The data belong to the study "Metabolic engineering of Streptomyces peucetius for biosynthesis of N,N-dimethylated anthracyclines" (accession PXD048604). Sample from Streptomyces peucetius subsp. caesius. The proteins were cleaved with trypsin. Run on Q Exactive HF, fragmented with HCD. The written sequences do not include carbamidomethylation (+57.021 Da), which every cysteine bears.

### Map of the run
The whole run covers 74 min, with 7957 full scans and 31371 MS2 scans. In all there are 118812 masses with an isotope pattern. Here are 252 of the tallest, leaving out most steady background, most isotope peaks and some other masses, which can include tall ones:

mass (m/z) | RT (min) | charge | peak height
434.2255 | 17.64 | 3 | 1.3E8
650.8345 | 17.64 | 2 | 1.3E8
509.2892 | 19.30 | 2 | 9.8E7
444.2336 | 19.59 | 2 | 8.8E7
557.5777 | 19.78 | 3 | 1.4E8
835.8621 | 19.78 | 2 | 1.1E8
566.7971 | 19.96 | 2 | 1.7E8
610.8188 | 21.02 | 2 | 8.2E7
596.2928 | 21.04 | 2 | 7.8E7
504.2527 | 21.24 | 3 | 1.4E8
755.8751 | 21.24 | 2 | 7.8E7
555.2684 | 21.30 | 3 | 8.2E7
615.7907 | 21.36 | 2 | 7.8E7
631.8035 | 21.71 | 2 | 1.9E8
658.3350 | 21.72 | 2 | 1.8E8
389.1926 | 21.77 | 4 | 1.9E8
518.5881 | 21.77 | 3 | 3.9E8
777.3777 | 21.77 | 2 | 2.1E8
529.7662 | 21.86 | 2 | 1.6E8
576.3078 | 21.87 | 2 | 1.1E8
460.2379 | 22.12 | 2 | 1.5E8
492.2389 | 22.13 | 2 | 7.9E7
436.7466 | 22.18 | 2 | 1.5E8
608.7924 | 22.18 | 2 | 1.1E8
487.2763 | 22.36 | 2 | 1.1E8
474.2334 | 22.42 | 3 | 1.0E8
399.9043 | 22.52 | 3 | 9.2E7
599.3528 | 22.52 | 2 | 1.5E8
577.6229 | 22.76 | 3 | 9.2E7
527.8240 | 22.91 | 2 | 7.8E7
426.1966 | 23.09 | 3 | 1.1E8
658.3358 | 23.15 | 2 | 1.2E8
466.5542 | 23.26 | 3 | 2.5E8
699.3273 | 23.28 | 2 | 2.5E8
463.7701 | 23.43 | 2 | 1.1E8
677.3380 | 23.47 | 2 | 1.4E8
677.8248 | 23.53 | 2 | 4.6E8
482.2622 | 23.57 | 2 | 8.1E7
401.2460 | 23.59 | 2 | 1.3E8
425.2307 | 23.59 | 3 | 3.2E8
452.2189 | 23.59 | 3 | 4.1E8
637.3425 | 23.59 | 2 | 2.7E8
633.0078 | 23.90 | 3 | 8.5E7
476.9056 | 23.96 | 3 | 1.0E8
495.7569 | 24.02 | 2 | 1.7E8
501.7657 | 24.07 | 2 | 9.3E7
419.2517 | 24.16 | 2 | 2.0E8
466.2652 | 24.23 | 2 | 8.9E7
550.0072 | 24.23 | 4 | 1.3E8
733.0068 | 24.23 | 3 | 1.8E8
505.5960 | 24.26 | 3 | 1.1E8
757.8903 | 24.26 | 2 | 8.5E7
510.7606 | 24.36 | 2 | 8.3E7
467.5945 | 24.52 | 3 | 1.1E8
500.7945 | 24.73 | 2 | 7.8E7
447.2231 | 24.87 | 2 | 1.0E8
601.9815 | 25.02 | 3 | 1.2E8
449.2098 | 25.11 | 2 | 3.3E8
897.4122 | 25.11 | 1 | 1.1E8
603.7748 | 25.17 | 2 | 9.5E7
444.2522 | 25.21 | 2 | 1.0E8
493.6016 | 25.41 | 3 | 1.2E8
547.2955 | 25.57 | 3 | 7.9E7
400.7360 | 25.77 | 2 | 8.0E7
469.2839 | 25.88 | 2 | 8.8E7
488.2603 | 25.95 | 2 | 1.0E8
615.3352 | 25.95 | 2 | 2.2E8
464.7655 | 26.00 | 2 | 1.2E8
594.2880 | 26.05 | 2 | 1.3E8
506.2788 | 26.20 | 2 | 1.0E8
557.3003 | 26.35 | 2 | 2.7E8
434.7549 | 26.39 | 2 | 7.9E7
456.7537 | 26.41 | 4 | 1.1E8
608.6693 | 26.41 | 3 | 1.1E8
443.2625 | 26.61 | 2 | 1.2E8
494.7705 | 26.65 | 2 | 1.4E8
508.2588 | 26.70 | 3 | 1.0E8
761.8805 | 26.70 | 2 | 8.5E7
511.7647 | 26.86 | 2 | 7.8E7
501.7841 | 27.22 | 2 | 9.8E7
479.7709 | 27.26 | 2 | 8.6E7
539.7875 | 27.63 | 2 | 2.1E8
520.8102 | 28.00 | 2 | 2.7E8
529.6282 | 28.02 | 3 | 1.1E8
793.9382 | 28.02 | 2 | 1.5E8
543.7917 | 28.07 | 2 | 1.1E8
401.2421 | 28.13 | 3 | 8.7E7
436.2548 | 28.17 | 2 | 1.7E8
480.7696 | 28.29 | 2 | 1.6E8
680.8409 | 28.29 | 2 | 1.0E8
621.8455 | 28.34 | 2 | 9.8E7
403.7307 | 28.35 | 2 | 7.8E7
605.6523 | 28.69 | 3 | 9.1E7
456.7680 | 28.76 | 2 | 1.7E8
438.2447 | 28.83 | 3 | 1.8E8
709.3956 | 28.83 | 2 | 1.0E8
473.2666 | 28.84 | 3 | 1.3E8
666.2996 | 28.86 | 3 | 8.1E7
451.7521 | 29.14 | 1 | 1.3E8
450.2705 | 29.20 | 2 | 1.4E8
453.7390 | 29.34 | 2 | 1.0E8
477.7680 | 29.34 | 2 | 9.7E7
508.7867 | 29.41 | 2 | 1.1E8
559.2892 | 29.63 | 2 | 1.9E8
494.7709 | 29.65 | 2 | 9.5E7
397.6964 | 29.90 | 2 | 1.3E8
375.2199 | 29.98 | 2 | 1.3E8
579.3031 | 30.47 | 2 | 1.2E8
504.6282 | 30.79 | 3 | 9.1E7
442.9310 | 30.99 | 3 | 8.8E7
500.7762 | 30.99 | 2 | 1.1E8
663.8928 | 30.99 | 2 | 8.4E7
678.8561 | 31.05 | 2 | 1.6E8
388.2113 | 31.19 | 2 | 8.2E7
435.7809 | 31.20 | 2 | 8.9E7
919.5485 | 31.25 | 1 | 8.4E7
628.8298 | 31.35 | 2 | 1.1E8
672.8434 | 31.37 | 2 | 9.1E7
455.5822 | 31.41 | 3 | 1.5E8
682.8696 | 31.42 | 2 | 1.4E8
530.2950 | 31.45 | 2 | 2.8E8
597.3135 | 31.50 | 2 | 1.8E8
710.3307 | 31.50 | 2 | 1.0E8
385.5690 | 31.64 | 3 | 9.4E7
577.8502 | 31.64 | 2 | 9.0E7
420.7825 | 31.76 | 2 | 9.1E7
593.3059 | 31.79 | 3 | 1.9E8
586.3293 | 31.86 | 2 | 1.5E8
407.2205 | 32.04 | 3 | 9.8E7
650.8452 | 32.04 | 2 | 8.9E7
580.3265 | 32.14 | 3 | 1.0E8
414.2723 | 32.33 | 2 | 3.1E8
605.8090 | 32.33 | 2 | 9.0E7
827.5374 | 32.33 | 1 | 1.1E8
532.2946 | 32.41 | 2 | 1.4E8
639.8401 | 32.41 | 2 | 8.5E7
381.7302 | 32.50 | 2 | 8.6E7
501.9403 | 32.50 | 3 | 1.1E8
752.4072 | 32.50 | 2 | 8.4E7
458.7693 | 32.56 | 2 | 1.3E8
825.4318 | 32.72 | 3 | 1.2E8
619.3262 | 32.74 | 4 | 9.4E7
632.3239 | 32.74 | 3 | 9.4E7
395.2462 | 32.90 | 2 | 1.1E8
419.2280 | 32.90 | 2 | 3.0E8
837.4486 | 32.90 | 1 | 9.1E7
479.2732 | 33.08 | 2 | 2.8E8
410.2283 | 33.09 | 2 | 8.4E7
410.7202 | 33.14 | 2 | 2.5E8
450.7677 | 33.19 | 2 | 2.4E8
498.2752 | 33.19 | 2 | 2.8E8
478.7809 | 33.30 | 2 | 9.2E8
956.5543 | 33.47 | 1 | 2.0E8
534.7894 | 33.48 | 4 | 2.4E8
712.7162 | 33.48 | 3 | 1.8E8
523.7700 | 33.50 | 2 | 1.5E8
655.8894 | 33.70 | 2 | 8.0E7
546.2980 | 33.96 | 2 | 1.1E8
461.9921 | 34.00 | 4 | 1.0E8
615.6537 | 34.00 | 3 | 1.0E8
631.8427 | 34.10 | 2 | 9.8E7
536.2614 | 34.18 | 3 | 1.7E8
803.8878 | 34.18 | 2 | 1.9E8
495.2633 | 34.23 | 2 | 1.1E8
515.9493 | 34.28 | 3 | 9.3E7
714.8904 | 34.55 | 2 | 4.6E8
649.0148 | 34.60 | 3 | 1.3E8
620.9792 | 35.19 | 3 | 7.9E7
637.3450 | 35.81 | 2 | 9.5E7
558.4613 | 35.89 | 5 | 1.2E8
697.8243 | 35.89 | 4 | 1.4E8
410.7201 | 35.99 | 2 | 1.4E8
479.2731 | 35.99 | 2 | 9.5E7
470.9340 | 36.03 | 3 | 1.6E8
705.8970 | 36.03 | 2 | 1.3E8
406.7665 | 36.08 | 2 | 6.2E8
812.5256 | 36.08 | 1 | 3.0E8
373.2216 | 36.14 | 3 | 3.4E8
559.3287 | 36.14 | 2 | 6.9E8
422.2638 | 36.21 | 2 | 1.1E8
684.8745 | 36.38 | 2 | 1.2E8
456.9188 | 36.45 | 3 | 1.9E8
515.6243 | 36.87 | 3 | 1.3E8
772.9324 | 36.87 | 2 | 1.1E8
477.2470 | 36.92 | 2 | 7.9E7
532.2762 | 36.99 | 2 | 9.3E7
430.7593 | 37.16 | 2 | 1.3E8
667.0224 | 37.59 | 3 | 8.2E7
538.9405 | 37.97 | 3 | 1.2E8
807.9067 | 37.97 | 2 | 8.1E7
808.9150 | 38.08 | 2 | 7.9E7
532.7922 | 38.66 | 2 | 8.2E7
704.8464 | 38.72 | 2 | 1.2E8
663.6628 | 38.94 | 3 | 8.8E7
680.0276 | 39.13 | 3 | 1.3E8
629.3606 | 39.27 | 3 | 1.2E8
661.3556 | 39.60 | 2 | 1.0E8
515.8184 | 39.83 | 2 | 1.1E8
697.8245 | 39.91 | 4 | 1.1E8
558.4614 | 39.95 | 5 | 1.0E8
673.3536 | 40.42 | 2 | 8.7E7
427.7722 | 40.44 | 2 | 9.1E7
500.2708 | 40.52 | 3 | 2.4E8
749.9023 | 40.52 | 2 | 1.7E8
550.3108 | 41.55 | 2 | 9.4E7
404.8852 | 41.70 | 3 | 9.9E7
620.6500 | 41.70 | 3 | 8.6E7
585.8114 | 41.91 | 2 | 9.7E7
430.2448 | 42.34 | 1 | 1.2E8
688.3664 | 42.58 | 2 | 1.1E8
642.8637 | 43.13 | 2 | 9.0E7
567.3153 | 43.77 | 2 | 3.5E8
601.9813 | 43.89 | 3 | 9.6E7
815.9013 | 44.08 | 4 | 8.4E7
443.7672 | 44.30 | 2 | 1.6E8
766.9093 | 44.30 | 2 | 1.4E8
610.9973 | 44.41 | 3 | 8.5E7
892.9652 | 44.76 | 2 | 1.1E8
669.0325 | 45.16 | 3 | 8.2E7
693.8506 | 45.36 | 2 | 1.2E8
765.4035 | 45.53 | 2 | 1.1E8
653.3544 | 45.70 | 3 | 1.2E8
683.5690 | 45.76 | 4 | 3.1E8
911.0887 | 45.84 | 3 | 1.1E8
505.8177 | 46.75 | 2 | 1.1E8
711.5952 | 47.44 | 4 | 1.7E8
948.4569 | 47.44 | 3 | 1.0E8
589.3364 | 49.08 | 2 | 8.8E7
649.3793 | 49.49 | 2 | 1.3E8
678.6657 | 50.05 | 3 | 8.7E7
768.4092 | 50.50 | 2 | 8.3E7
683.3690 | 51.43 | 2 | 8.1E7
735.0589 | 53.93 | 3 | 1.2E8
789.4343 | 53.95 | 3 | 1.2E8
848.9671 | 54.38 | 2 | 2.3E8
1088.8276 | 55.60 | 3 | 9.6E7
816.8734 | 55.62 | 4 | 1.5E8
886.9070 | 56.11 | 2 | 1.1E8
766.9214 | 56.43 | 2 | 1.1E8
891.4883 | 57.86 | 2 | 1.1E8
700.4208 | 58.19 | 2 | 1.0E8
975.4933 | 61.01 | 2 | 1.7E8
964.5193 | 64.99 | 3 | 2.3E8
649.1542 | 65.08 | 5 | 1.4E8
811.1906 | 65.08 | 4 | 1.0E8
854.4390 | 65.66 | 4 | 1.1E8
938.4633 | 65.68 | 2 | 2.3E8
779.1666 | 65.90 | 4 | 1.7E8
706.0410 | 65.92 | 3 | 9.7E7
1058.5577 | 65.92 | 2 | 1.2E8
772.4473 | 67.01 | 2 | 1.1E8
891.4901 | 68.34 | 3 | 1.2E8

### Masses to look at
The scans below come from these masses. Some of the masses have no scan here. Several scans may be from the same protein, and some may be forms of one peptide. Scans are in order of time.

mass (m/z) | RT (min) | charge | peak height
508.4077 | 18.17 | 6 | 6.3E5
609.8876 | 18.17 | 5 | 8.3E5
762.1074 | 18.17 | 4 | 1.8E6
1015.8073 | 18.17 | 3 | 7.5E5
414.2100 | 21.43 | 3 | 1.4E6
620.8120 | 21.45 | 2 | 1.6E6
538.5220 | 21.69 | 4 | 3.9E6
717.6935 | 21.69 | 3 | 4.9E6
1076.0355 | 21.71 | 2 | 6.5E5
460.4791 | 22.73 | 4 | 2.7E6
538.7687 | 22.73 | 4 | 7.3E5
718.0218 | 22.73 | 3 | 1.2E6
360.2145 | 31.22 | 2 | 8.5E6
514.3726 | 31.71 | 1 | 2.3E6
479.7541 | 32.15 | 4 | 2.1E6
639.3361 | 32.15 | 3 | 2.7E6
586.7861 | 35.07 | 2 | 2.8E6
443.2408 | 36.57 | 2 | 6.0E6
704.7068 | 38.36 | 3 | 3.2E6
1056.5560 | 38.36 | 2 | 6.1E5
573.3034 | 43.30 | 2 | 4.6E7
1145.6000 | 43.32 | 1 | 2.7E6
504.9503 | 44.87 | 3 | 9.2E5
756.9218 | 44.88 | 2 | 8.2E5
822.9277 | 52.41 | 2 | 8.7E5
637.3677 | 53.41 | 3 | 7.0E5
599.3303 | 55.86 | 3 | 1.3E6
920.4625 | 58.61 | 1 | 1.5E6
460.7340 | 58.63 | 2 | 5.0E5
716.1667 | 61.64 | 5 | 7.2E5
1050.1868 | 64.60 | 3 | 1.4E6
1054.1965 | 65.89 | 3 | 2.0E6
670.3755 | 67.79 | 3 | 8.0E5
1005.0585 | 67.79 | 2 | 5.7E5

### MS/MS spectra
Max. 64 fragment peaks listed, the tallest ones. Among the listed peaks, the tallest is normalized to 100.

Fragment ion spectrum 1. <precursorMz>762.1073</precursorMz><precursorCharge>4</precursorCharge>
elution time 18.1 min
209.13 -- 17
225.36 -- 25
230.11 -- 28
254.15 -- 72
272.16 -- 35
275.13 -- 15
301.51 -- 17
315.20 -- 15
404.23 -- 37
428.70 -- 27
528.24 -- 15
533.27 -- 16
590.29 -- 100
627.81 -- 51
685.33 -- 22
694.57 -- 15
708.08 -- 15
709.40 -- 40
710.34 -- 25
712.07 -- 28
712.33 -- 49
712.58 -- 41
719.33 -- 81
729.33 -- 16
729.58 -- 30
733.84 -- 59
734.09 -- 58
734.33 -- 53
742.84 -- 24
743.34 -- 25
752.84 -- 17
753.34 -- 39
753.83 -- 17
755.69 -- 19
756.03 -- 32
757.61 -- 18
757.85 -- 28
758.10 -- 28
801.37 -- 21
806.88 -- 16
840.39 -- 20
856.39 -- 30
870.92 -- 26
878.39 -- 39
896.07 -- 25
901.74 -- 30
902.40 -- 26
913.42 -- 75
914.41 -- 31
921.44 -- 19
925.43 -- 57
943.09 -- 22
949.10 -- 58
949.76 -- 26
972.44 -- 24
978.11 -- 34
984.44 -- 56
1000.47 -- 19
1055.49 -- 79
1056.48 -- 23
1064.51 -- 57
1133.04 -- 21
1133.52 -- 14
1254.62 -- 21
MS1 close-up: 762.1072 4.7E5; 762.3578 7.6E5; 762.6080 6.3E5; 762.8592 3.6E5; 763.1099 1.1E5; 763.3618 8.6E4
Call: LSAAADDHHGASATGAKDDAKAAGHEGEAASR
Certainty: high, 99%
Next best: nothing close
Fragment matches:
- 590.29: y6
- 719.33: y7
- 1055.49: y11
- 913.42: y9
- 254.15: b3-H2O
- 733.84: y15-H2O++
- 949.10: y30+++
- 1064.51: y23++
- 925.43: y29+++
- 984.44: y10
- 734.33: y15-NH3++
- 627.81: y13++
- 712.33: y30++++ M+1
- 712.58: y30++++ M+2
- 404.23: y4
- 272.16: b3
- 978.11: y31+++
- 756.03: y24+++ M+1
- 901.74: y28+++
- 856.39: y8
- 757.85: prec-NH3++++
- 758.10: prec-NH3++++ M+1
- 712.07: y30++++
- 230.11: internal SAA
- 428.70: y8++
- 870.92: y18++
- 743.34: y15++ M+1
- 742.84: y15++
- 685.33: y14++
- 801.37: y25+++
- 1254.62: y13
- 1133.04: y24++
- 921.44: y19++
- 1000.47: y21++
- 755.69: y24+++
- 757.61: prec-H2O++++
- 806.88: y16++
- 533.27: y5
- 275.13: internal HH
- 528.24: y11++

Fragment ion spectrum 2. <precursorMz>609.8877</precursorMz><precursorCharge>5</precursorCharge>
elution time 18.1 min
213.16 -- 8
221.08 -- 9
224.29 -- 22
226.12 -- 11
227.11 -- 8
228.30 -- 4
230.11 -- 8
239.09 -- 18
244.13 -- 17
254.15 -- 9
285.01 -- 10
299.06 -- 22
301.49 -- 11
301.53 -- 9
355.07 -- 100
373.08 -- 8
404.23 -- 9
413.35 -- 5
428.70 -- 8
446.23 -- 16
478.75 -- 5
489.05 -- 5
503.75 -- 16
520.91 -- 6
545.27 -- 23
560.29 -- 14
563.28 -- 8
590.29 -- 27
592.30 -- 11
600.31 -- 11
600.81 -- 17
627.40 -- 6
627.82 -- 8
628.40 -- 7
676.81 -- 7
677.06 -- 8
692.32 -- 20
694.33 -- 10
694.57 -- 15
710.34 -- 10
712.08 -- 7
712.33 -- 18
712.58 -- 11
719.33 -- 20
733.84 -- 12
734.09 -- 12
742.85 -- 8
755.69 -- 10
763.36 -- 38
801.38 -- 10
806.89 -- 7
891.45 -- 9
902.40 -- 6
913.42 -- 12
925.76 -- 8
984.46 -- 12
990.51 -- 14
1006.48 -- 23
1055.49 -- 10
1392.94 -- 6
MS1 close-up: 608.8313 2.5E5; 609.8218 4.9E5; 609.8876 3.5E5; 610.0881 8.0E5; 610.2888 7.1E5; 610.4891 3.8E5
Same neutral mass as scan 1, in a different charge state and at about the same time. The peaks in common include scan 1's y9, y10, y11, y13++, y15++, y16++, y24+++ and y25+++.
Call: LSAAADDHHGASATGAKDDAKAAGHEGEAASR
Certainty: fairly high, 90%
Next best: nothing close
Fragment matches:
- 590.29: y6
- 719.33: y7
- 913.42: y9
- 733.84: y15-H2O++
- 984.46: y10
- 592.30: y12++
- 755.69: y24+++
- 1055.49: y11
- 801.38: y25+++
- 254.15: b3-H2O
- 404.23: y4
- 627.82: y13++
- 230.11: internal SAA
- 742.85: y15++
- 428.70: y8++
- 806.89: y16++
- 676.81: y14-NH3++
Likely co-fragmented peptide: VLDKAEATSER (2+, m/z 609.82): b2 213.16, y5 563.28, y6 692.32, y7 763.36, y9 1006.48

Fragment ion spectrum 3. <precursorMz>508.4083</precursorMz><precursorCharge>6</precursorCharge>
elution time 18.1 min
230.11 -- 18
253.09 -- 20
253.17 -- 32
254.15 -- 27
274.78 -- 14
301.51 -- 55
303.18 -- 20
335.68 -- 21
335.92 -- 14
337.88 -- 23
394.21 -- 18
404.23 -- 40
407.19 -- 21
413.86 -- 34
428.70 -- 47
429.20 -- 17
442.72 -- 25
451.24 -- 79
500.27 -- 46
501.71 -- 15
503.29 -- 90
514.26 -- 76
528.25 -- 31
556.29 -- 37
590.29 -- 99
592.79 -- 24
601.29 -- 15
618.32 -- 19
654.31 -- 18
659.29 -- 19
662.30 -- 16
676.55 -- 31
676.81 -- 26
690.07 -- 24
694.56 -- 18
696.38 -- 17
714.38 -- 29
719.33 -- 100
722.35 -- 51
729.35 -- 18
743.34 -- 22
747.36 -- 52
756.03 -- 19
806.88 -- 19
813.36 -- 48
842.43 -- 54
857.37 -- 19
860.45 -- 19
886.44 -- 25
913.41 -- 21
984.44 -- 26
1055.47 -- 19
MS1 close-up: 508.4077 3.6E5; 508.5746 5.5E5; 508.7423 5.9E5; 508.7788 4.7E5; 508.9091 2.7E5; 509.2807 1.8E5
Same neutral mass as scan 2, in a different charge state and at about the same time. The peaks in common include that scan's y4, y6, y7, y8++, y9, y10, y11 and y16++.
Call: LSAAADDHHGASATGAKDDAKAAGHEGEAASR
Certainty: fairly high, 90%
Next best: nothing close
Fragment matches:
- 719.33: y7
- 590.29: y6
- 428.70: y8++
- 404.23: y4
- 528.25: y11++
- 254.15: b3-H2O
- 676.81: y14-NH3++
- 984.44: y10
- 913.41: y9
- 806.88: y16++
- 1055.47: y11
- 230.11: internal SAA
Likely co-fragmented peptide: IREDSIQR (2+, m/z 508.78): y2 303.18, y4 503.29, b4 514.26, b5 601.29, y5 618.32, y6 747.36, b7 842.43

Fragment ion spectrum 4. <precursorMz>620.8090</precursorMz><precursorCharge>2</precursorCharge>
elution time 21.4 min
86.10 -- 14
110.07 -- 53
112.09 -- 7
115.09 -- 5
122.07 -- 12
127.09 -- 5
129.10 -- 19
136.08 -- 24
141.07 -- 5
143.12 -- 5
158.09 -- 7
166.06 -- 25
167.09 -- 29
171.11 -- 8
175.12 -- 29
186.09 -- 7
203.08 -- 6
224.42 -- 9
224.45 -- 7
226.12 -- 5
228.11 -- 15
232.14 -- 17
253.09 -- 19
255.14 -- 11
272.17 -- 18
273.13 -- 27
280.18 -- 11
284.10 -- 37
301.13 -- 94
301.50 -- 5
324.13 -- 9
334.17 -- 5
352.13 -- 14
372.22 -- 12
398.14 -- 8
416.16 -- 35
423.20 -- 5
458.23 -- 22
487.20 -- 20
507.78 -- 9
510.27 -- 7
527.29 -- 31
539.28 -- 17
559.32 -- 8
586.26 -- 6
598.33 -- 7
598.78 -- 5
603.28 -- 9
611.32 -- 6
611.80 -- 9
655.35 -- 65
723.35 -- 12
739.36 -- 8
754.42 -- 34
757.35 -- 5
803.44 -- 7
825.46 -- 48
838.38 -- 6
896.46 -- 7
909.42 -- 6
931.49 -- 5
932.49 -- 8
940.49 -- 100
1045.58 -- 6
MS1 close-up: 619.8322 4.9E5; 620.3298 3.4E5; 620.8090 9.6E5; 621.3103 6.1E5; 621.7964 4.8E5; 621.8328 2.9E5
Call: YHDAVGAPGTPR
Certainty: high, 99%
Next best: nothing close
Fragment matches:
- 940.49: y10
- 301.13: b2
- 655.35: y7
- 110.07: Imm-H
- 825.46: y9
- 416.16: b3
- 754.42: y8
- 527.29: y5
- 175.12: y1
- 273.13: a2
- 136.08: Imm-Y
- 487.20: b4
- 253.09: internal HD
- 272.17: y2
- 539.28: y11++
- 255.14: y2-NH3
- 324.13: internal HDA
- 611.80: prec-H2O++
- 398.14: b3-H2O
- 171.11: internal AV
- 598.33: y6
- 112.09: Imm-R-NH3
- 510.27: y5-NH3
- 158.09: y1-NH3
- 586.26: b5
- 143.12: internal AV-CO
- 226.12: internal GAP
- 423.20: internal HDAV

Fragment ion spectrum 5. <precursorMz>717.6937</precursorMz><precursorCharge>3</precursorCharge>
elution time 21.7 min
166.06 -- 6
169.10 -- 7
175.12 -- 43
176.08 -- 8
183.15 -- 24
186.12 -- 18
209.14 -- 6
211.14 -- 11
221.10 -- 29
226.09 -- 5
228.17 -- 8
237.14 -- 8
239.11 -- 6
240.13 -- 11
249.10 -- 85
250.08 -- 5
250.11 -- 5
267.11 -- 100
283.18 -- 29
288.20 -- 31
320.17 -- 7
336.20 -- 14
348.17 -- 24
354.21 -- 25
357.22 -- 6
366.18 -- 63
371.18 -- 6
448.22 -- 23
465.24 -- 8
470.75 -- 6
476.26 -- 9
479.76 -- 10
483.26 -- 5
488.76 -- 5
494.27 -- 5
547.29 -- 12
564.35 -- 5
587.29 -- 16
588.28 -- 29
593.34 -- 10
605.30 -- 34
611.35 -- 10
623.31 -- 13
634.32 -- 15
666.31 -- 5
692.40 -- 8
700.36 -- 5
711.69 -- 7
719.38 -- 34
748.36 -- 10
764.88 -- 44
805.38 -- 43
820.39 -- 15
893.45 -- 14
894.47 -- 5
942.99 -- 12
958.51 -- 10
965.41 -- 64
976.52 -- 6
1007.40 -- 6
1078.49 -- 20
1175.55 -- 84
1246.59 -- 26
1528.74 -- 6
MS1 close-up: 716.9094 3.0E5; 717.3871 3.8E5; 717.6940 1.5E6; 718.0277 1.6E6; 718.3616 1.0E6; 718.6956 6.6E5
Call: EHVKEPGKAPLCGNSVGTDR
Certainty: high, 99%
Next best: nothing close
Fragment matches:
- 267.11: b2
- 249.10: b2-H2O
- 1175.55: y11
- 965.41: y9
- 366.18: b3
- 764.88: y15++
- 805.38: y8
- 175.12: y1
- 605.30: b5-H2O
- 588.28: y11++
- 283.18: internal PGK
- 1246.59: y12
- 354.21: internal PGKA
- 348.17: b3-H2O
- 183.15: internal PL-CO
- 448.22: y4
- 1078.49: y10
- 186.12: internal GK
- 634.32: y6
- 820.39: y16-H2O++
- 893.45: y17++
- 623.31: b5
- 942.99: y18++
- 547.29: y5
- 211.14: internal PL
- 479.76: b9-H2O++
- 958.51: b9-H2O
- 748.36: y7
- 476.26: b4-H2O
- 237.14: internal HV
- 228.17: internal VK
- 169.10: internal AP
- 711.69: prec-H2O+++
- 1528.74: y15
- 209.14: internal HV-CO
- 239.11: a2
- 976.52: b9
- 371.18: internal PLC
- 494.27: b4
- 488.76: b9++
- 564.35: internal PGKAPL

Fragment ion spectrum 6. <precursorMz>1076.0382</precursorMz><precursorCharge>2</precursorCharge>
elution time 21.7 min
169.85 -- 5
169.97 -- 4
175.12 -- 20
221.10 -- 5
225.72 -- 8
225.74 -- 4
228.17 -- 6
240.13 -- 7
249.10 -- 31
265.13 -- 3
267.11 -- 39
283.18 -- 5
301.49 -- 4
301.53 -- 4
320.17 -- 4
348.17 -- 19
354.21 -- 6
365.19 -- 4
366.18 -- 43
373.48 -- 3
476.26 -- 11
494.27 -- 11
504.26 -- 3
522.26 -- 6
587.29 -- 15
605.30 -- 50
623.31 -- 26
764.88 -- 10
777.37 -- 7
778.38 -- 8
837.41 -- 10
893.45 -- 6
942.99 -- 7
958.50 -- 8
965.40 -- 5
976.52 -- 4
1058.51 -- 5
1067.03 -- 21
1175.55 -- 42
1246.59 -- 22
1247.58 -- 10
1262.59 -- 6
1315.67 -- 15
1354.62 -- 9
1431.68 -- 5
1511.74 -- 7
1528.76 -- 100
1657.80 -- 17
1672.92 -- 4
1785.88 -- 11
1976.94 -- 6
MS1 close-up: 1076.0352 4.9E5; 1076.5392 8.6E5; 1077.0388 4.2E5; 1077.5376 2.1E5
Same neutral mass as scan 5, in a different charge state and at about the same time. The peaks in common include scan 5's y1, y9, y11, y12, y15, y15++, y17++ and y18++.
Call: EHVKEPGKAPLCGNSVGTDR
Certainty: fairly high, 90%
Next best: nothing close
Fragment matches:
- 1528.76: y15
- 605.30: b5-H2O
- 366.18: b3
- 1175.55: y11
- 267.11: b2
- 249.10: b2-H2O
- 623.31: b5
- 1246.59: y12
- 1067.03: prec-H2O++
- 175.12: y1
- 348.17: b3-H2O
- 1657.80: y16
- 1785.88: y17
- 494.27: b4
- 476.26: b4-H2O
- 764.88: y15++
- 958.50: b9-H2O
- 942.99: y18++
- 1511.74: y15-NH3
- 1976.94: b19
- 893.45: y17++
- 354.21: internal PGKA
- 228.17: internal VK
- 1431.68: y14
- 283.18: internal PGK
- 965.40: y9
- 976.52: b9

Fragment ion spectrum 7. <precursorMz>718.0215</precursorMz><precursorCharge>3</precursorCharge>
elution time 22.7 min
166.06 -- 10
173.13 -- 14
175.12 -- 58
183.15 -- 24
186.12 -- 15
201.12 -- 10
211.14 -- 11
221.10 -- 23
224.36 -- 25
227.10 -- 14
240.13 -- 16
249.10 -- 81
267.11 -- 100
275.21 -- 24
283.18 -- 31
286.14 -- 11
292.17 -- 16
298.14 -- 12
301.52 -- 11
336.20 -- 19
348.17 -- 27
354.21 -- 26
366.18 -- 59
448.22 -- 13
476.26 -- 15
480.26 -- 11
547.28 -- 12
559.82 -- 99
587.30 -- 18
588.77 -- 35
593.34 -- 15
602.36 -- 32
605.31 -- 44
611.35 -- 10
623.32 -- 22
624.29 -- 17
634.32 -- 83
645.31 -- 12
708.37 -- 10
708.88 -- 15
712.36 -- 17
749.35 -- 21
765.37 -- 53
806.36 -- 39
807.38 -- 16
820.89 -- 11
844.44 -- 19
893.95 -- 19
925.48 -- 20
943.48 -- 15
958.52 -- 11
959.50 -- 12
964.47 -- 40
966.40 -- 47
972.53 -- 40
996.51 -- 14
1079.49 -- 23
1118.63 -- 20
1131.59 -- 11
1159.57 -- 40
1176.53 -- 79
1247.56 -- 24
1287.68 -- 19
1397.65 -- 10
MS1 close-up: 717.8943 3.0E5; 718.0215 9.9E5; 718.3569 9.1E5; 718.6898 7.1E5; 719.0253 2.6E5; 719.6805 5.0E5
Against scan 6, this peptide measures about 0.98 Da heavier. Recurring here: that scan's b2, b3, b5 and y1. Shifted by that mass, divided by the ion's charge: that scan's y9 to 966.40, y11 to 1176.53, y12 to 1247.56, y15++ to 765.37, y17++ to 893.95.
Call: EHVKEPGKAPLCGN[+0.9840]SVGTDR
Certainty: high, 99%
Next best: nothing close
Fragment matches:
- 267.11: b2
- 634.32: y6
- 249.10: b2-H2O
- 1176.53: y11
- 366.18: b3
- 175.12: y1
- 765.37: y15++
- 966.40: y9
- 605.31: b5-H2O
- 806.36: y8
- 588.77: y11++
- 283.18: internal PGK
- 348.17: b3-H2O
- 354.21: internal PGKA
- 183.15: internal PL-CO
- 1247.56: y12
- 1079.49: y10
- 623.32: b5
- 749.35: y7
- 893.95: y17++
- 712.36: prec-NH3+++
- 624.29: y12++
- 186.12: internal GK
- 943.48: y18++
- 476.26: b4-H2O
- 227.10: internal EP
- 448.22: y4
- 547.28: y5
- 959.50: b9-NH3
- 480.26: b9-NH3++
- 820.89: y16-H2O++
- 211.14: internal PL
- 958.52: b9-H2O

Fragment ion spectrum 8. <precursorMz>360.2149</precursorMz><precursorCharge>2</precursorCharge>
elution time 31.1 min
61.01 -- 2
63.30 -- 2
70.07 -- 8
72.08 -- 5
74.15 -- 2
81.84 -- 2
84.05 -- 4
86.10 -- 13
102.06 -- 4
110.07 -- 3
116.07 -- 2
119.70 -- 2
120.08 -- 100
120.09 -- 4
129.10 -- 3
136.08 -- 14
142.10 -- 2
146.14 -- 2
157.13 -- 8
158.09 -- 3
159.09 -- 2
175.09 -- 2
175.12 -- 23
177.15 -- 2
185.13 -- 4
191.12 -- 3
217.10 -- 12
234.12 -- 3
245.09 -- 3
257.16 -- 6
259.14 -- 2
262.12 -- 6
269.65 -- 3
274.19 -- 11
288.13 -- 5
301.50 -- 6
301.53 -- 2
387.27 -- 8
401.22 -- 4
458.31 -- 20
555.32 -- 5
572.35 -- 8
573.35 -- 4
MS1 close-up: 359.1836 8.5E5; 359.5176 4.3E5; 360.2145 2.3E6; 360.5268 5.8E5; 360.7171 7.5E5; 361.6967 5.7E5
Call: GGFALVR
Certainty: low, 55%
Next best: something unlisted - low, 45%
Fragment matches:
- 120.08: Imm-F
- 175.12: y1
- 458.31: y4
- 86.10: Imm-L/I
- 274.19: y2
- 387.27: y3
- 157.13: internal AL-CO
- 262.12: b3
- 257.16: y2-NH3
- 72.08: Imm-V
- 185.13: internal AL
- 158.09: y1-NH3
- 234.12: a3

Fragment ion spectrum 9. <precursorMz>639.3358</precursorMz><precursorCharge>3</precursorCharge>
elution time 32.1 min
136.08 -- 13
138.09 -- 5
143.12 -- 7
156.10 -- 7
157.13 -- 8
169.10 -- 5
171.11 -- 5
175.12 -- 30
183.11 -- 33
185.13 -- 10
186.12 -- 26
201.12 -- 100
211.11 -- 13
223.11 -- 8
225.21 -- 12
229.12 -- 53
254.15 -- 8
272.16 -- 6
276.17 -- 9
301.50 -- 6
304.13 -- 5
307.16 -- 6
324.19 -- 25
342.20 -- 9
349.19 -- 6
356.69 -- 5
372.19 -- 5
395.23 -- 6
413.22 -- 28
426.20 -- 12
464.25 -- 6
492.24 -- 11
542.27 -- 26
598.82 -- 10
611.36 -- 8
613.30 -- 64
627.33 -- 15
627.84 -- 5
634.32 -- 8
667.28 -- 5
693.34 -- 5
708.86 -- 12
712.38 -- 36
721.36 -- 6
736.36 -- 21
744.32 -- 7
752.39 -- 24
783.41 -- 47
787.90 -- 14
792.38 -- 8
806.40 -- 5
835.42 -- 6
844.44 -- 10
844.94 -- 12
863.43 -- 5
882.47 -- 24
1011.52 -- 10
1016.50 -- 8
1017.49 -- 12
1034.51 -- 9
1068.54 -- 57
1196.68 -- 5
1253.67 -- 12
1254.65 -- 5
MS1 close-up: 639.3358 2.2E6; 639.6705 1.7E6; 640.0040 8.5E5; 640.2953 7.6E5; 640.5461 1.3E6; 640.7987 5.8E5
Call: EVLASYGKGEVAVAEHTR
Certainty: high, 99%
Next best: nothing close
Fragment matches:
- 201.12: a2
- 613.30: y5
- 1068.54: y10
- 229.12: b2
- 783.41: y7
- 712.38: y6
- 175.12: y1
- 413.22: y3
- 186.12: internal GK
- 542.27: y4
- 324.19: b3-H2O
- 752.39: b15++
- 882.47: y8
- 627.33: y12++
- 787.90: y15++
- 136.08: Imm-Y
- 211.11: b2-H2O
- 1253.67: y12
- 1017.49: b10-NH3
- 708.86: y13++
- 844.94: y16++ M+1
- 598.82: y11++
- 185.13: internal LA
- 844.44: y16++
- 1011.52: y9
- 342.20: b3
- 1034.51: b10
- 276.17: y2
- 1016.50: b10-H2O
- 157.13: internal LA-CO
- 143.12: internal VA-CO
- 349.19: internal YGK
- 307.16: y5++
- 835.42: y16-H2O++
- 395.23: b4-H2O
- 372.19: internal GKGE
- 356.69: y6++
- 171.11: internal VA

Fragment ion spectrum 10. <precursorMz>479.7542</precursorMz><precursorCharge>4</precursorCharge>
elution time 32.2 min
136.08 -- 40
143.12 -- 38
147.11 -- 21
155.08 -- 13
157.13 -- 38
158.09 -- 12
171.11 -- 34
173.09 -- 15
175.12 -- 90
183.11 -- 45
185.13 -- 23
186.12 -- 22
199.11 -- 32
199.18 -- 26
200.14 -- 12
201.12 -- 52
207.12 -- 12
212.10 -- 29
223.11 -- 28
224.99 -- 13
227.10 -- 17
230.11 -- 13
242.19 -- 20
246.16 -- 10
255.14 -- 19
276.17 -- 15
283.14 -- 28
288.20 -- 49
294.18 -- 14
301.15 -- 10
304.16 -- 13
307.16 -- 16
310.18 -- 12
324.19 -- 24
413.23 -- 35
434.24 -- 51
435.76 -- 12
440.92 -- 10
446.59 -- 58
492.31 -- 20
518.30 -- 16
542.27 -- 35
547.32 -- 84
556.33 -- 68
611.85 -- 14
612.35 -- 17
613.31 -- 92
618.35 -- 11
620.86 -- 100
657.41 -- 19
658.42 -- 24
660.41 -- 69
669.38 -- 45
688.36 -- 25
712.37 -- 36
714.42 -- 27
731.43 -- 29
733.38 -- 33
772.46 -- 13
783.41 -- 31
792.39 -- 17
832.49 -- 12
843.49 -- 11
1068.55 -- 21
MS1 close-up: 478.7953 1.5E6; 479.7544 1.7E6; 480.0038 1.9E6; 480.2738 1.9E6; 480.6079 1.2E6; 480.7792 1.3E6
The same neutral mass as scan 9, in a different charge state and at about the same time. Recurring here: that scan's y2, y3, y4, y5, y5++, y6, y7 and y10.
Call: EVLASYGKGEVAVAEHTR
Certainty: fairly high, 90%
Next best: nothing close
Fragment matches:
- 613.31: y5
- 175.12: y1
- 201.12: a2
- 136.08: Imm-Y
- 712.37: y6
- 413.23: y3
- 542.27: y4
- 783.41: y7
- 324.19: b3-H2O
- 1068.55: y10
- 307.16: y5++
- 276.17: y2
- 158.09: y1-NH3
- 207.12: y3++

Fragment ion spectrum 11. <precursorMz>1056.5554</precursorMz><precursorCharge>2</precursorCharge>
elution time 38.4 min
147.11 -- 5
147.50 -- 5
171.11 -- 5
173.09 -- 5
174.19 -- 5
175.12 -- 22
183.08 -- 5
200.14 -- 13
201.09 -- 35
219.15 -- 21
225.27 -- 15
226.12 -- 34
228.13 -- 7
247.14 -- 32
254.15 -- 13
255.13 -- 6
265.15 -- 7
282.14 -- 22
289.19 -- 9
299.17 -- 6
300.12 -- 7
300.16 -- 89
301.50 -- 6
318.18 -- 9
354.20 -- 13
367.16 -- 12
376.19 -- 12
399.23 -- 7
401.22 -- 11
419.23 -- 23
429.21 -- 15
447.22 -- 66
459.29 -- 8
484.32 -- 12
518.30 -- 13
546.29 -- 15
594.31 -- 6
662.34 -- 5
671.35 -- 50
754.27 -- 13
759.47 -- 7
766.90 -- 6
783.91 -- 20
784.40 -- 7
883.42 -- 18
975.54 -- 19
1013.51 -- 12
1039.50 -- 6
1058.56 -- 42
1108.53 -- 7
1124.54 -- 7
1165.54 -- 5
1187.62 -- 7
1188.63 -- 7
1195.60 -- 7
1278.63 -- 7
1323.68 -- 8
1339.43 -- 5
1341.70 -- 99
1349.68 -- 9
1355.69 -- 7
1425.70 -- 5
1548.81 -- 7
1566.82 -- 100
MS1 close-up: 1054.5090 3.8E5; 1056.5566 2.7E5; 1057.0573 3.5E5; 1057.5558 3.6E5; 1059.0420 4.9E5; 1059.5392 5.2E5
Call: EAVFVPQPGPDSETAKGIAAK
Certainty: high, 99%
Next best: nothing close
Fragment matches:
- 1566.82: y16
- 1341.70: y14
- 300.16: b3
- 447.22: b4
- 671.35: y14++
- 201.09: b2
- 226.12: internal PQ
- 247.14: internal VF
- 419.23: a4
- 282.14: b3-H2O
- 219.15: internal VF-CO
- 783.91: y16++
- 975.54: y10
- 429.21: b4-H2O
- 546.29: b5
- 200.14: y2-H2O
- 518.30: a5
- 367.16: internal PGPD
- 318.18: internal AVF
- 289.19: y3
- 459.29: y5
- 1323.68: y14-H2O
- 759.47: y8
- 1187.62: y12
- 1548.81: y16-H2O
- 300.12: internal PDS
- 594.31: y12++
- 662.34: y14-H2O++
- 171.11: internal AV
- 173.09: a2
- 183.08: b2-H2O
- 147.11: y1

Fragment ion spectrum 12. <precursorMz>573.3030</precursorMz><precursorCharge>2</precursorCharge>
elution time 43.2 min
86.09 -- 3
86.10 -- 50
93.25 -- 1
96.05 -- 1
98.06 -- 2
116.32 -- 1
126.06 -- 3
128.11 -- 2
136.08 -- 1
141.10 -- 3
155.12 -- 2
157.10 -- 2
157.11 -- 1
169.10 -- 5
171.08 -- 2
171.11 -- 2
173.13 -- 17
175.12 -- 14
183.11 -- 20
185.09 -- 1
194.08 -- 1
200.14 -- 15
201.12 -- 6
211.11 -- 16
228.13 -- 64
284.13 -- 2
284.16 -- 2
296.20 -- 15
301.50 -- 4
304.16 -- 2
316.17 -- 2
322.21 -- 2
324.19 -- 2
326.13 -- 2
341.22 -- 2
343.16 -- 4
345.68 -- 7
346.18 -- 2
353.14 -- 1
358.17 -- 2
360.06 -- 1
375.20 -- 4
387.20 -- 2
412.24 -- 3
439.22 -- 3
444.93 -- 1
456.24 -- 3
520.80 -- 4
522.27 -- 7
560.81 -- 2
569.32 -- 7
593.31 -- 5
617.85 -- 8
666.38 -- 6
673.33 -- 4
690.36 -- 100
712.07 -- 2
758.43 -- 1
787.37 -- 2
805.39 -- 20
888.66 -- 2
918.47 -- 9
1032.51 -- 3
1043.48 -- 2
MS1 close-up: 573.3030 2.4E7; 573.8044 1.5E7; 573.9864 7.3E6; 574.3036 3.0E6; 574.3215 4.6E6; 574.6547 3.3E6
Call: LNIDPAFAER
Certainty: high, 99%
Next best: nothing close
Fragment matches:
- 690.36: y6
- 228.13: b2
- 86.10: Imm-L/I
- 805.39: y7
- 211.11: b2-NH3
- 200.14: a2
- 175.12: y1
- 918.47: y8
- 522.27: y4
- 345.68: y6++
- 593.31: y5
- 169.10: internal PA
- 343.16: internal NID
- 375.20: y3
- 673.33: y6-NH3
- 141.10: internal PA-CO
- 1032.51: y9
- 439.22: b4-NH3
- 456.24: b4
- 341.22: b3
- 358.17: y3-NH3
- 324.19: b3-NH3
- 304.16: y2
- 316.17: internal PAF
- 387.20: internal PAFA
- 787.37: y7-H2O
- 284.13: internal DPA

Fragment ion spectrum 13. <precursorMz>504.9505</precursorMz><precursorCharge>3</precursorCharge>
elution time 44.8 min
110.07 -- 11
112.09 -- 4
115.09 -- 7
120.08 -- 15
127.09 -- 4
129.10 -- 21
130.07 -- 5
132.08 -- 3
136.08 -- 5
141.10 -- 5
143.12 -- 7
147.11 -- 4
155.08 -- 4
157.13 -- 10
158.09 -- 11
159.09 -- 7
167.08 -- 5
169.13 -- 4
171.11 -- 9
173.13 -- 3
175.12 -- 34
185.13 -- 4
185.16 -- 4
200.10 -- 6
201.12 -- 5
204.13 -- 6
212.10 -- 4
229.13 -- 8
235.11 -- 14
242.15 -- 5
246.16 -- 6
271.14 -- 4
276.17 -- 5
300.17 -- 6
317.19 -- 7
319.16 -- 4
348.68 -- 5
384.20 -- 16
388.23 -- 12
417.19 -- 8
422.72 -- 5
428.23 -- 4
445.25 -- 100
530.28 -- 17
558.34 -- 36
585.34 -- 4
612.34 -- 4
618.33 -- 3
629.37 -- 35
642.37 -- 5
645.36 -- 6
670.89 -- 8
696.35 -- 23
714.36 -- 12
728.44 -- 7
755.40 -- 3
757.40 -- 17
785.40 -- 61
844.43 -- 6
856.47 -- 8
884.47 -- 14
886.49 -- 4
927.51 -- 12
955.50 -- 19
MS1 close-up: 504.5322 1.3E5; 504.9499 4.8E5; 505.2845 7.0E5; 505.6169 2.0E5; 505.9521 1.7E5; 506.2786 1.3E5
Call: RMELPSAVALGAAAR
Certainty: high, 99%
Next best: nothing close
Fragment matches:
- 445.25: y5
- 785.40: b7
- 558.34: y6
- 629.37: y7
- 175.12: y1
- 696.35: b6-H2O
- 955.50: b9
- 757.40: a7
- 530.28: b4
- 384.20: b7-H2O++
- 884.47: b8
- 388.23: y4
- 714.36: b6
- 927.51: a9
- 158.09: y1-NH3
- 157.13: internal AL-CO
- 171.11: internal AV
- 229.13: y2-NH3
- 417.19: b3
- 143.12: internal AV-CO
- 728.44: y8
- 317.19: y3
- 200.10: internal GAA
- 246.16: y2
- 300.17: y3-NH3
- 348.68: b6-H2O++
- 242.15: internal AVA
- 185.13: internal AL
- 112.09: Imm-R-NH3
- 428.23: y5-NH3
- 271.14: internal GAAA

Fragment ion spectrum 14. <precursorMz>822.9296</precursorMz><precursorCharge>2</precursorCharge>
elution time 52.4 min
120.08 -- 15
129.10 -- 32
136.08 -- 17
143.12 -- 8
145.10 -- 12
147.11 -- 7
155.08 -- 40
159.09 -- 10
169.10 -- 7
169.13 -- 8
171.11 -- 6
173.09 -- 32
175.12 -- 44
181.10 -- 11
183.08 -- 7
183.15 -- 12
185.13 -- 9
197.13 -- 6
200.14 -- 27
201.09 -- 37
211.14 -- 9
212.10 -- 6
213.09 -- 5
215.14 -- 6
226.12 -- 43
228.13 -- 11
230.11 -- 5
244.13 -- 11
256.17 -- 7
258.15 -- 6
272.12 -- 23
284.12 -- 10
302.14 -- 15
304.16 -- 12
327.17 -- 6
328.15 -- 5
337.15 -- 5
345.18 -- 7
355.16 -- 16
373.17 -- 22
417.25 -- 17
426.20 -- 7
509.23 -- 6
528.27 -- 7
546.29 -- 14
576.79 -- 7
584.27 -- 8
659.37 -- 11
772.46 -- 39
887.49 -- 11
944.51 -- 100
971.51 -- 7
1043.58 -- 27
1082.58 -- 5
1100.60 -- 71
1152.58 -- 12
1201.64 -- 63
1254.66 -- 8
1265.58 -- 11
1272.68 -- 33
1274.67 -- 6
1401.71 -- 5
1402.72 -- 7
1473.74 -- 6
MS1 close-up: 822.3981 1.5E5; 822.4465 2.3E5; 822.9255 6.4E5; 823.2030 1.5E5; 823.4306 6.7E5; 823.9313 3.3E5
Call: ATAEATGVGDLLEIER
Certainty: high, 99%
Next best: nothing close
Fragment matches:
- 944.51: y8
- 1100.60: y10
- 1201.64: y11
- 175.12: y1
- 226.12: b3-H2O
- 155.08: b2-H2O
- 772.46: y6
- 201.09: internal AE
- 1272.68: y12
- 173.09: b2
- 1043.58: y9
- 272.12: internal AEA
- 373.17: b4
- 417.25: y3
- 355.16: b4-H2O
- 302.14: internal TAE
- 546.29: y4
- 304.16: y2
- 145.10: a2
- 887.49: y7
- 244.13: b3
- 659.37: y5
- 284.12: internal TAE-H2O
- 584.27: b7-H2O
- 1254.66: y12-H2O
- 1402.72: y13 M+1
- 183.08: internal AE-H2O
- 345.18: a4
- 426.20: b5-H2O
- 212.10: internal ATG-H2O
- 258.15: internal TGV
- 1082.58: y10-H2O
- 1401.71: y13
- 230.11: internal ATG

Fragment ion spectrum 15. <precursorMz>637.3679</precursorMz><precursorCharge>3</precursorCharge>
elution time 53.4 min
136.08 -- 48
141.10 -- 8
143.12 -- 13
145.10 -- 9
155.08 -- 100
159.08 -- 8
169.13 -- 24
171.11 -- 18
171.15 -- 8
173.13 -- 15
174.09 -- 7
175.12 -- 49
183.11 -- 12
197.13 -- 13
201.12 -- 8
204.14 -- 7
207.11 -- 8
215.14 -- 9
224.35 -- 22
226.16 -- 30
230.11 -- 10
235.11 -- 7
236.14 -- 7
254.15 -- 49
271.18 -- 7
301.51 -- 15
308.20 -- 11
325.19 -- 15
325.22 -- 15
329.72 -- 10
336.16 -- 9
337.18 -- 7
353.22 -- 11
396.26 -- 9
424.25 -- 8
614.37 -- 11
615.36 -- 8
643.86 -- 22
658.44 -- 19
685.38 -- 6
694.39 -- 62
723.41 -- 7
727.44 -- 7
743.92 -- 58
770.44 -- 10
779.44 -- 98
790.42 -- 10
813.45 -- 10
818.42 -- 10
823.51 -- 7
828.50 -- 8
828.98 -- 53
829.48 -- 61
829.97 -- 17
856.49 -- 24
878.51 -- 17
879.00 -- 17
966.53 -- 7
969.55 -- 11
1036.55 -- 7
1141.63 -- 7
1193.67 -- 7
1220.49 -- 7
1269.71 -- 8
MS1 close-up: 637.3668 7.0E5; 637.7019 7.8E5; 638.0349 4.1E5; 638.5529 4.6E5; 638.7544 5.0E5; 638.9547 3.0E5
Call: GPVVAVTGAATGVGDLLTRR
Certainty: fairly high, 90%
Next best: nothing close
Fragment matches:
- 155.08: b2
- 779.44: y16++
- 694.39: y14++
- 829.48: y17++ M+1
- 743.92: y15++
- 828.98: y17++
- 175.12: y1
- 254.15: b3
- 226.16: a3
- 169.13: internal PV-CO
- 643.86: y13++
- 658.44: y5
- 171.11: internal VA
- 878.51: y18++
- 325.22: a4
- 173.13: internal VT-CO
- 143.12: internal VA-CO
- 197.13: internal PV
- 183.11: internal VT-H2O
- 353.22: b4
- 969.55: y9-NH3
- 230.11: internal TGA
- 813.45: y7-NH3
- 329.72: y5++
- 770.44: y16-H2O++
- 396.26: a5
- 215.14: internal LT
- 201.12: internal VT
- 159.08: internal TG
- 424.25: b5
- 615.36: y12++
- 1141.63: y11-NH3
- 236.14: b3-H2O
- 685.38: y14-H2O++

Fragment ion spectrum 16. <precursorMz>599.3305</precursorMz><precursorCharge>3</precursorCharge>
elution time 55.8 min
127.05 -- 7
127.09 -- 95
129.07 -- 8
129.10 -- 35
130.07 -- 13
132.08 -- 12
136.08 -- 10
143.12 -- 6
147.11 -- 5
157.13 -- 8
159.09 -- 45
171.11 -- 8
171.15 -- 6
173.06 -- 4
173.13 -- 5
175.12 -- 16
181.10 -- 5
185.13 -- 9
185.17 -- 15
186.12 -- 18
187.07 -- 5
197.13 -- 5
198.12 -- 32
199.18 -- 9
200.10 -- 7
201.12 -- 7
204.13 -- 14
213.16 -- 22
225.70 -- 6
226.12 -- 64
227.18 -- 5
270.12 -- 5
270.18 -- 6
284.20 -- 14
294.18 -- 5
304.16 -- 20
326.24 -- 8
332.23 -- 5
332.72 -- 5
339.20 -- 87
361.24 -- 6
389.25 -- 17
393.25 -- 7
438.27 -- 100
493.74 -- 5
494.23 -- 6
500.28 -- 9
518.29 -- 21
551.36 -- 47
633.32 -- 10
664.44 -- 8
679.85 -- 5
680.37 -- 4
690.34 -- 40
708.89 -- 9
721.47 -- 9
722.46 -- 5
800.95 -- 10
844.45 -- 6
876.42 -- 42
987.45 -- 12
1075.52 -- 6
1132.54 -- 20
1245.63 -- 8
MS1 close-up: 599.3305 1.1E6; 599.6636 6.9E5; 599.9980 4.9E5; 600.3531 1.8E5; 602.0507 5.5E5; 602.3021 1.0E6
Call: no confident match

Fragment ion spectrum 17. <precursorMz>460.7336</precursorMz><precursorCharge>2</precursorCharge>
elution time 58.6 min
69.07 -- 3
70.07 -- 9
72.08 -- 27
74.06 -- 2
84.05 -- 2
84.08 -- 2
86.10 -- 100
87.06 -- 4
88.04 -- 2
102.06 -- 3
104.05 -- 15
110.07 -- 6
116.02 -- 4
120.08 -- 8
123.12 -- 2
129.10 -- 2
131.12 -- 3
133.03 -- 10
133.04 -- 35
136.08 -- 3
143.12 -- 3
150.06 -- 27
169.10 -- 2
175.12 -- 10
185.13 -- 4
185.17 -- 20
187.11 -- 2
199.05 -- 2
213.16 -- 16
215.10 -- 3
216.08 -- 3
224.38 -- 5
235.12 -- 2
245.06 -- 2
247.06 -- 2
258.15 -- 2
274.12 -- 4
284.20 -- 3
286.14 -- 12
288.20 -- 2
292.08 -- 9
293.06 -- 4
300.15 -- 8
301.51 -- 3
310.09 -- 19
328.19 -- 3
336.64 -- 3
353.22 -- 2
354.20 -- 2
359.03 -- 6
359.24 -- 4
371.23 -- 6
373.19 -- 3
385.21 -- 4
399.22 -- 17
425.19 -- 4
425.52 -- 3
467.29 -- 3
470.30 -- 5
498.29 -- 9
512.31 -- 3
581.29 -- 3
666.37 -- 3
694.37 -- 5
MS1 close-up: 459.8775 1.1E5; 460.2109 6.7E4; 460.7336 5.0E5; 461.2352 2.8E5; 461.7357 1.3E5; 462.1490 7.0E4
Call: VLADVLCM
Certainty: high, 99%
Next best: nothing close
Fragment matches:
- 86.10: Imm-L/I
- 133.04: Imm-C(cam)
- 150.06: y1
- 72.08: Imm-V
- 185.17: a2
- 310.09: y2
- 399.22: b4
- 213.16: b2
- 104.05: Imm-M
- 286.14: internal ADV
- 292.08: y2-H2O
- 498.29: b5
- 300.15: internal LAD
- 371.23: a4
- 470.30: a5
- 274.12: internal LC
- 185.13: internal LA
- 215.10: internal DV
- 328.19: internal DVL
- 284.20: b3
- 373.19: internal VLC
- 187.11: internal DV-CO
- 88.04: Imm-D

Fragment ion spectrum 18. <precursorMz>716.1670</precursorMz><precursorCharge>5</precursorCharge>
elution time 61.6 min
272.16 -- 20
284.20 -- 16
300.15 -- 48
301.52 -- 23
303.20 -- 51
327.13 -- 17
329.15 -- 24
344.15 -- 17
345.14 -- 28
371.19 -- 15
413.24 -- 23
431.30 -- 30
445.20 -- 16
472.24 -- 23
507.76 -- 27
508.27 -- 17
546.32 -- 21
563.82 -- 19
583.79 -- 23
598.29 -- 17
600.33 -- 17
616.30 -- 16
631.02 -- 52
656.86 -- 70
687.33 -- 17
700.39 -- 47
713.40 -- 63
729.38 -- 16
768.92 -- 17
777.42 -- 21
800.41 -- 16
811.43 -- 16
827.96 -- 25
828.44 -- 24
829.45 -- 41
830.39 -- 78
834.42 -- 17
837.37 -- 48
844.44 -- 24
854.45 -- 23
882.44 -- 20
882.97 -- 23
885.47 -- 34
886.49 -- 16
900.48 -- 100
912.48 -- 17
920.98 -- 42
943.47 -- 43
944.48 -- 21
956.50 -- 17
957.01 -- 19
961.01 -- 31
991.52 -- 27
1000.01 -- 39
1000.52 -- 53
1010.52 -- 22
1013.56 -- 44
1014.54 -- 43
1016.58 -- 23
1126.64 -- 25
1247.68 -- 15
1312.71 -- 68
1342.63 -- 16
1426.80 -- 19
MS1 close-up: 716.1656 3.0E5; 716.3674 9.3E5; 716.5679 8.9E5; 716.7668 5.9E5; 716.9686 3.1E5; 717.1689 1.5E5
Call: none found

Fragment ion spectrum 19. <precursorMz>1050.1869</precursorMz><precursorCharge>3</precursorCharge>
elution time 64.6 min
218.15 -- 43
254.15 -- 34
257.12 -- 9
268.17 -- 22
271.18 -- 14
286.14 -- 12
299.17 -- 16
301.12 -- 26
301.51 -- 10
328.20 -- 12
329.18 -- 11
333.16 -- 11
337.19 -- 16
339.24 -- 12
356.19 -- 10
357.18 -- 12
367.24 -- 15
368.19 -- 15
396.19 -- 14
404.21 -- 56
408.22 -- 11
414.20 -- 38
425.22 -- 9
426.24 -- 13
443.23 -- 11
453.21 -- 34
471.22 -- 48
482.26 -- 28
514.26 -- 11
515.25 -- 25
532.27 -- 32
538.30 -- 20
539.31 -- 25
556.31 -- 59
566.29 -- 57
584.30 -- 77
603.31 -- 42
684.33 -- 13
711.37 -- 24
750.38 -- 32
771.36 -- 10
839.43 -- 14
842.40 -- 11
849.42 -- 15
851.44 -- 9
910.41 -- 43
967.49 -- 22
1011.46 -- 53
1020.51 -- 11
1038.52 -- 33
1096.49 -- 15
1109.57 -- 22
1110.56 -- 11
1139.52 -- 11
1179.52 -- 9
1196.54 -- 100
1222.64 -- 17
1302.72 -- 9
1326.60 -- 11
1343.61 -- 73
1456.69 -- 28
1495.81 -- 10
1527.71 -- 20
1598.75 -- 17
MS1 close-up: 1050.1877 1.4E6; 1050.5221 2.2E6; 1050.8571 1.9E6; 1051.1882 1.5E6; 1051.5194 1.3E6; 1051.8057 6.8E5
Call: ACRIPLVSNVSGALADAEQVCSPEYWVR as its M+1 isotope
Certainty: low, 45%
Next best: something unlisted - low, 55%
Fragment matches:
- 711.37: b14-NH3++
- 849.42: y6
- 1096.49: y8
- 839.43: b17-H2O++
- 425.22: y6++

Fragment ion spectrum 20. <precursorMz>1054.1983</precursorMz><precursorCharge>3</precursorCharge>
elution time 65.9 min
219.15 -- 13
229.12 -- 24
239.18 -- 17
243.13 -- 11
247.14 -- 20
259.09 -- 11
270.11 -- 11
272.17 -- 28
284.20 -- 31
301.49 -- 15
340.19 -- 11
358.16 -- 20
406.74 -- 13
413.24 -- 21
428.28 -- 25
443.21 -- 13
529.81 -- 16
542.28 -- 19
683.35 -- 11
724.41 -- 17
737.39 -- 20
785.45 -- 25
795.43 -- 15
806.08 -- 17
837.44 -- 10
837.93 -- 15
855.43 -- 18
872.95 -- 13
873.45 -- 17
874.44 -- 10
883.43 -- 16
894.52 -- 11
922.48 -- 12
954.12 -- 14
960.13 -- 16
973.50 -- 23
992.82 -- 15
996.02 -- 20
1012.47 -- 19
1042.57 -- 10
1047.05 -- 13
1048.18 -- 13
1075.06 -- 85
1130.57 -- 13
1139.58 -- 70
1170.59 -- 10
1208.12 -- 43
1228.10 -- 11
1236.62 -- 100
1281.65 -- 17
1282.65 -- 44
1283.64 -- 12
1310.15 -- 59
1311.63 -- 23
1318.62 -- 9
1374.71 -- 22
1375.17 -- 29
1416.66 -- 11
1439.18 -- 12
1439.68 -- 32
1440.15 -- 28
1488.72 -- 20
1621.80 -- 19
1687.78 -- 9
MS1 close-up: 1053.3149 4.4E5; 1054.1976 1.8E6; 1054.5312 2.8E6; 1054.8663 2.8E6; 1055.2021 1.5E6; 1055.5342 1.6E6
Call: ALVEEFGHEGTFVAAESAQEFVAALERPR
Certainty: high, 99%
Next best: nothing close
Fragment matches:
- 1236.62: y23++
- 1075.06: y20++
- 1139.58: y21++
- 1310.15: y24++
- 1208.12: y22++
- 1439.68: y26++ M+1
- 284.20: b3
- 272.17: y2
- 428.28: y3
- 229.12: internal VE
- 413.24: b4
- 247.14: internal FV
- 737.39: y13++
- 996.02: y18++
- 358.16: internal VEE
- 1488.72: y27++
- 1012.47: b9
- 542.28: b5
- 724.41: y6-NH3
- 873.45: y16++ M+1
- 883.43: b8
- 529.81: y9++
- 837.93: y15++ M+1
- 992.82: y27+++
- 795.43: y7-NH3
- 219.15: internal FV-CO
- 872.95: y16++
- 1130.57: y21-H2O++
- 1048.18: prec-H2O+++
- 406.74: y7++
- 1439.18: y26++
- 922.48: y17++
- 243.13: internal LE
- 894.52: y8-NH3
- 1416.66: b13
- 1228.10: y23-NH3++
- 259.09: internal EE
- 837.44: y15++
- 1687.78: b16

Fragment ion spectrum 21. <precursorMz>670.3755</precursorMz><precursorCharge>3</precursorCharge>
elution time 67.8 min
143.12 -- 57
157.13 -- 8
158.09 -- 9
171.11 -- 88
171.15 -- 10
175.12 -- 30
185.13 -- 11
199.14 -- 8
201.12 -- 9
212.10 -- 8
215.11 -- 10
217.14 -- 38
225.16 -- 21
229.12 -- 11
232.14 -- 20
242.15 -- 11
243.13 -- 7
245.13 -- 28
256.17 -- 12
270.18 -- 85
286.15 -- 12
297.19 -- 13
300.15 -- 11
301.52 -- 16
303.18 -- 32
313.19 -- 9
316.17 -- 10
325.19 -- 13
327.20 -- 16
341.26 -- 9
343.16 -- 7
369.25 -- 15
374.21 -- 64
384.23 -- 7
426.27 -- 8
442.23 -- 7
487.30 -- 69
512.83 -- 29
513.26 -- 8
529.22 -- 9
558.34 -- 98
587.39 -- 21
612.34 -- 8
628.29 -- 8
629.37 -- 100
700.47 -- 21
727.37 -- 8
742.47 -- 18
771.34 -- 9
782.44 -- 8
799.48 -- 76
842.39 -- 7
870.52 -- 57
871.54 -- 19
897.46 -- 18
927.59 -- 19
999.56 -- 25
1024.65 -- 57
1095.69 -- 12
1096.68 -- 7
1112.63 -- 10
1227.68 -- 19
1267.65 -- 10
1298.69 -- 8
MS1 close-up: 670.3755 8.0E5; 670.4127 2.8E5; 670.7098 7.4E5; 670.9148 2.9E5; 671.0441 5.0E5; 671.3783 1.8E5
Call: AVVVGGDLADLEAGLAALAAGR
Certainty: high, 99%
Next best: nothing close
Fragment matches:
- 629.37: y7
- 558.34: y6
- 171.11: b2
- 270.18: b3
- 799.48: y9
- 487.30: y5
- 374.21: y4
- 870.52: y10
- 143.12: a2
- 303.18: y3
- 175.12: y1
- 999.56: y11
- 232.14: y2
- 1227.68: y13
- 897.46: b10
- 327.20: internal AALA
- 369.25: b4
- 286.15: y3-NH3
- 256.17: internal VVG
- 300.15: internal DLA
- 185.13: internal LA
- 229.12: internal DL
- 242.15: internal AGL
- 171.15: internal VV-CO
- 215.11: y2-NH3
- 1267.65: b14
- 158.09: y1-NH3
- 313.19: internal VVGG
- 201.12: internal DL-CO
- 341.26: a4
- 199.14: internal VV
- 426.27: b5
- 157.13: internal LA-CO
- 782.44: b9
- 243.13: internal LE
- 343.16: internal GGDL
Likely co-fragmented peptide: MLAPGGLLSLLVR (2+, m/z 670.41): b2 245.13, b3 316.17, y5 587.39, y10 1024.65, y11 1095.69

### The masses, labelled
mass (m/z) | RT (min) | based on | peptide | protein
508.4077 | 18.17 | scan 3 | LSAAADDHHGASATGAKDDAKAAGHEGEAASR | -
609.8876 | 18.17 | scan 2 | LSAAADDHHGASATGAKDDAKAAGHEGEAASR | -
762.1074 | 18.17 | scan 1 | LSAAADDHHGASATGAKDDAKAAGHEGEAASR | -
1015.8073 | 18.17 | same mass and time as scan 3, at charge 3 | LSAAADDHHGASATGAKDDAKAAGHEGEAASR | -
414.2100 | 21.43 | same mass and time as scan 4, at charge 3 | YHDAVGAPGTPR | -
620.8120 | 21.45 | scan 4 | YHDAVGAPGTPR | -
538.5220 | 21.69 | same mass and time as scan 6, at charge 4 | EHVKEPGKAPLCGNSVGTDR | orn
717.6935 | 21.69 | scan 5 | EHVKEPGKAPLCGNSVGTDR | orn
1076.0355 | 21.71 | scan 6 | EHVKEPGKAPLCGNSVGTDR | orn
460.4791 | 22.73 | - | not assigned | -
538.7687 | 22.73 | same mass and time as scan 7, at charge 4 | EHVKEPGKAPLCGN[+0.9840]SVGTDR | orn
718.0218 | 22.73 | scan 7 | EHVKEPGKAPLCGN[+0.9840]SVGTDR | orn
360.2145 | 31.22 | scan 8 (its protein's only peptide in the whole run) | GGFALVR (uncertain) | S8 family serine peptidase (A0ABY6IE03), if the peptide is right (rests on one peptide)
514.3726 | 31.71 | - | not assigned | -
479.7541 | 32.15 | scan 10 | EVLASYGKGEVAVAEHTR | -
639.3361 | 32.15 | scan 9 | EVLASYGKGEVAVAEHTR | -
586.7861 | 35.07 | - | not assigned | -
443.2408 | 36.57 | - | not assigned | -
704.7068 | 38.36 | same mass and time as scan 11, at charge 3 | EAVFVPQPGPDSETAKGIAAK | orn
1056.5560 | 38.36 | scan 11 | EAVFVPQPGPDSETAKGIAAK | orn
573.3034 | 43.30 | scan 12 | LNIDPAFAER | -
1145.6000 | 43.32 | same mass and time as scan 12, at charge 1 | LNIDPAFAER | -
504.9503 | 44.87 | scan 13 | RMELPSAVALGAAAR | SDR family oxidoreductase (A0ABY6IEY5)
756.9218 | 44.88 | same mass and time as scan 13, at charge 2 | RMELPSAVALGAAAR | SDR family oxidoreductase (A0ABY6IEY5)
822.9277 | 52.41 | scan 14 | ATAEATGVGDLLEIER | SDR family oxidoreductase (A0ABY6IEY5)
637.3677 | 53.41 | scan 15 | GPVVAVTGAATGVGDLLTRR | SDR family oxidoreductase (A0ABY6IEY5)
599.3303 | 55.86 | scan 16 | not assigned | -
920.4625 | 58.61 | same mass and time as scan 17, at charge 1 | VLADVLCM | -
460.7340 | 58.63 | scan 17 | VLADVLCM | -
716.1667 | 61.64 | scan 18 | not assigned | -
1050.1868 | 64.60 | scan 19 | ACRIPLVSNVSGALADAEQVCSPEYWVR as its M+1 isotope (only a guess) | -
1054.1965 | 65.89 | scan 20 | ALVEEFGHEGTFVAAESAQEFVAALERPR | -
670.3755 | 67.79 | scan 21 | AVVVGGDLADLEAGLAALAAGR | -
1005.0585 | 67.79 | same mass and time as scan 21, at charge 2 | AVVVGGDLADLEAGLAALAAGR | -

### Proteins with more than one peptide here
- Scans 5, 6, 7 and 11: 2 peptides of Oligoribonuclease (orn, A0ABY6I8E4). These scans cover residues 91-110 and 174-194 of its 200 residues.
- Scans 13, 14 and 15: 3 peptides of SDR family oxidoreductase (OGH68_24315, A0ABY6IEY5). These scans cover residues 27-46, 157-172 and 266-280 of its 375 residues.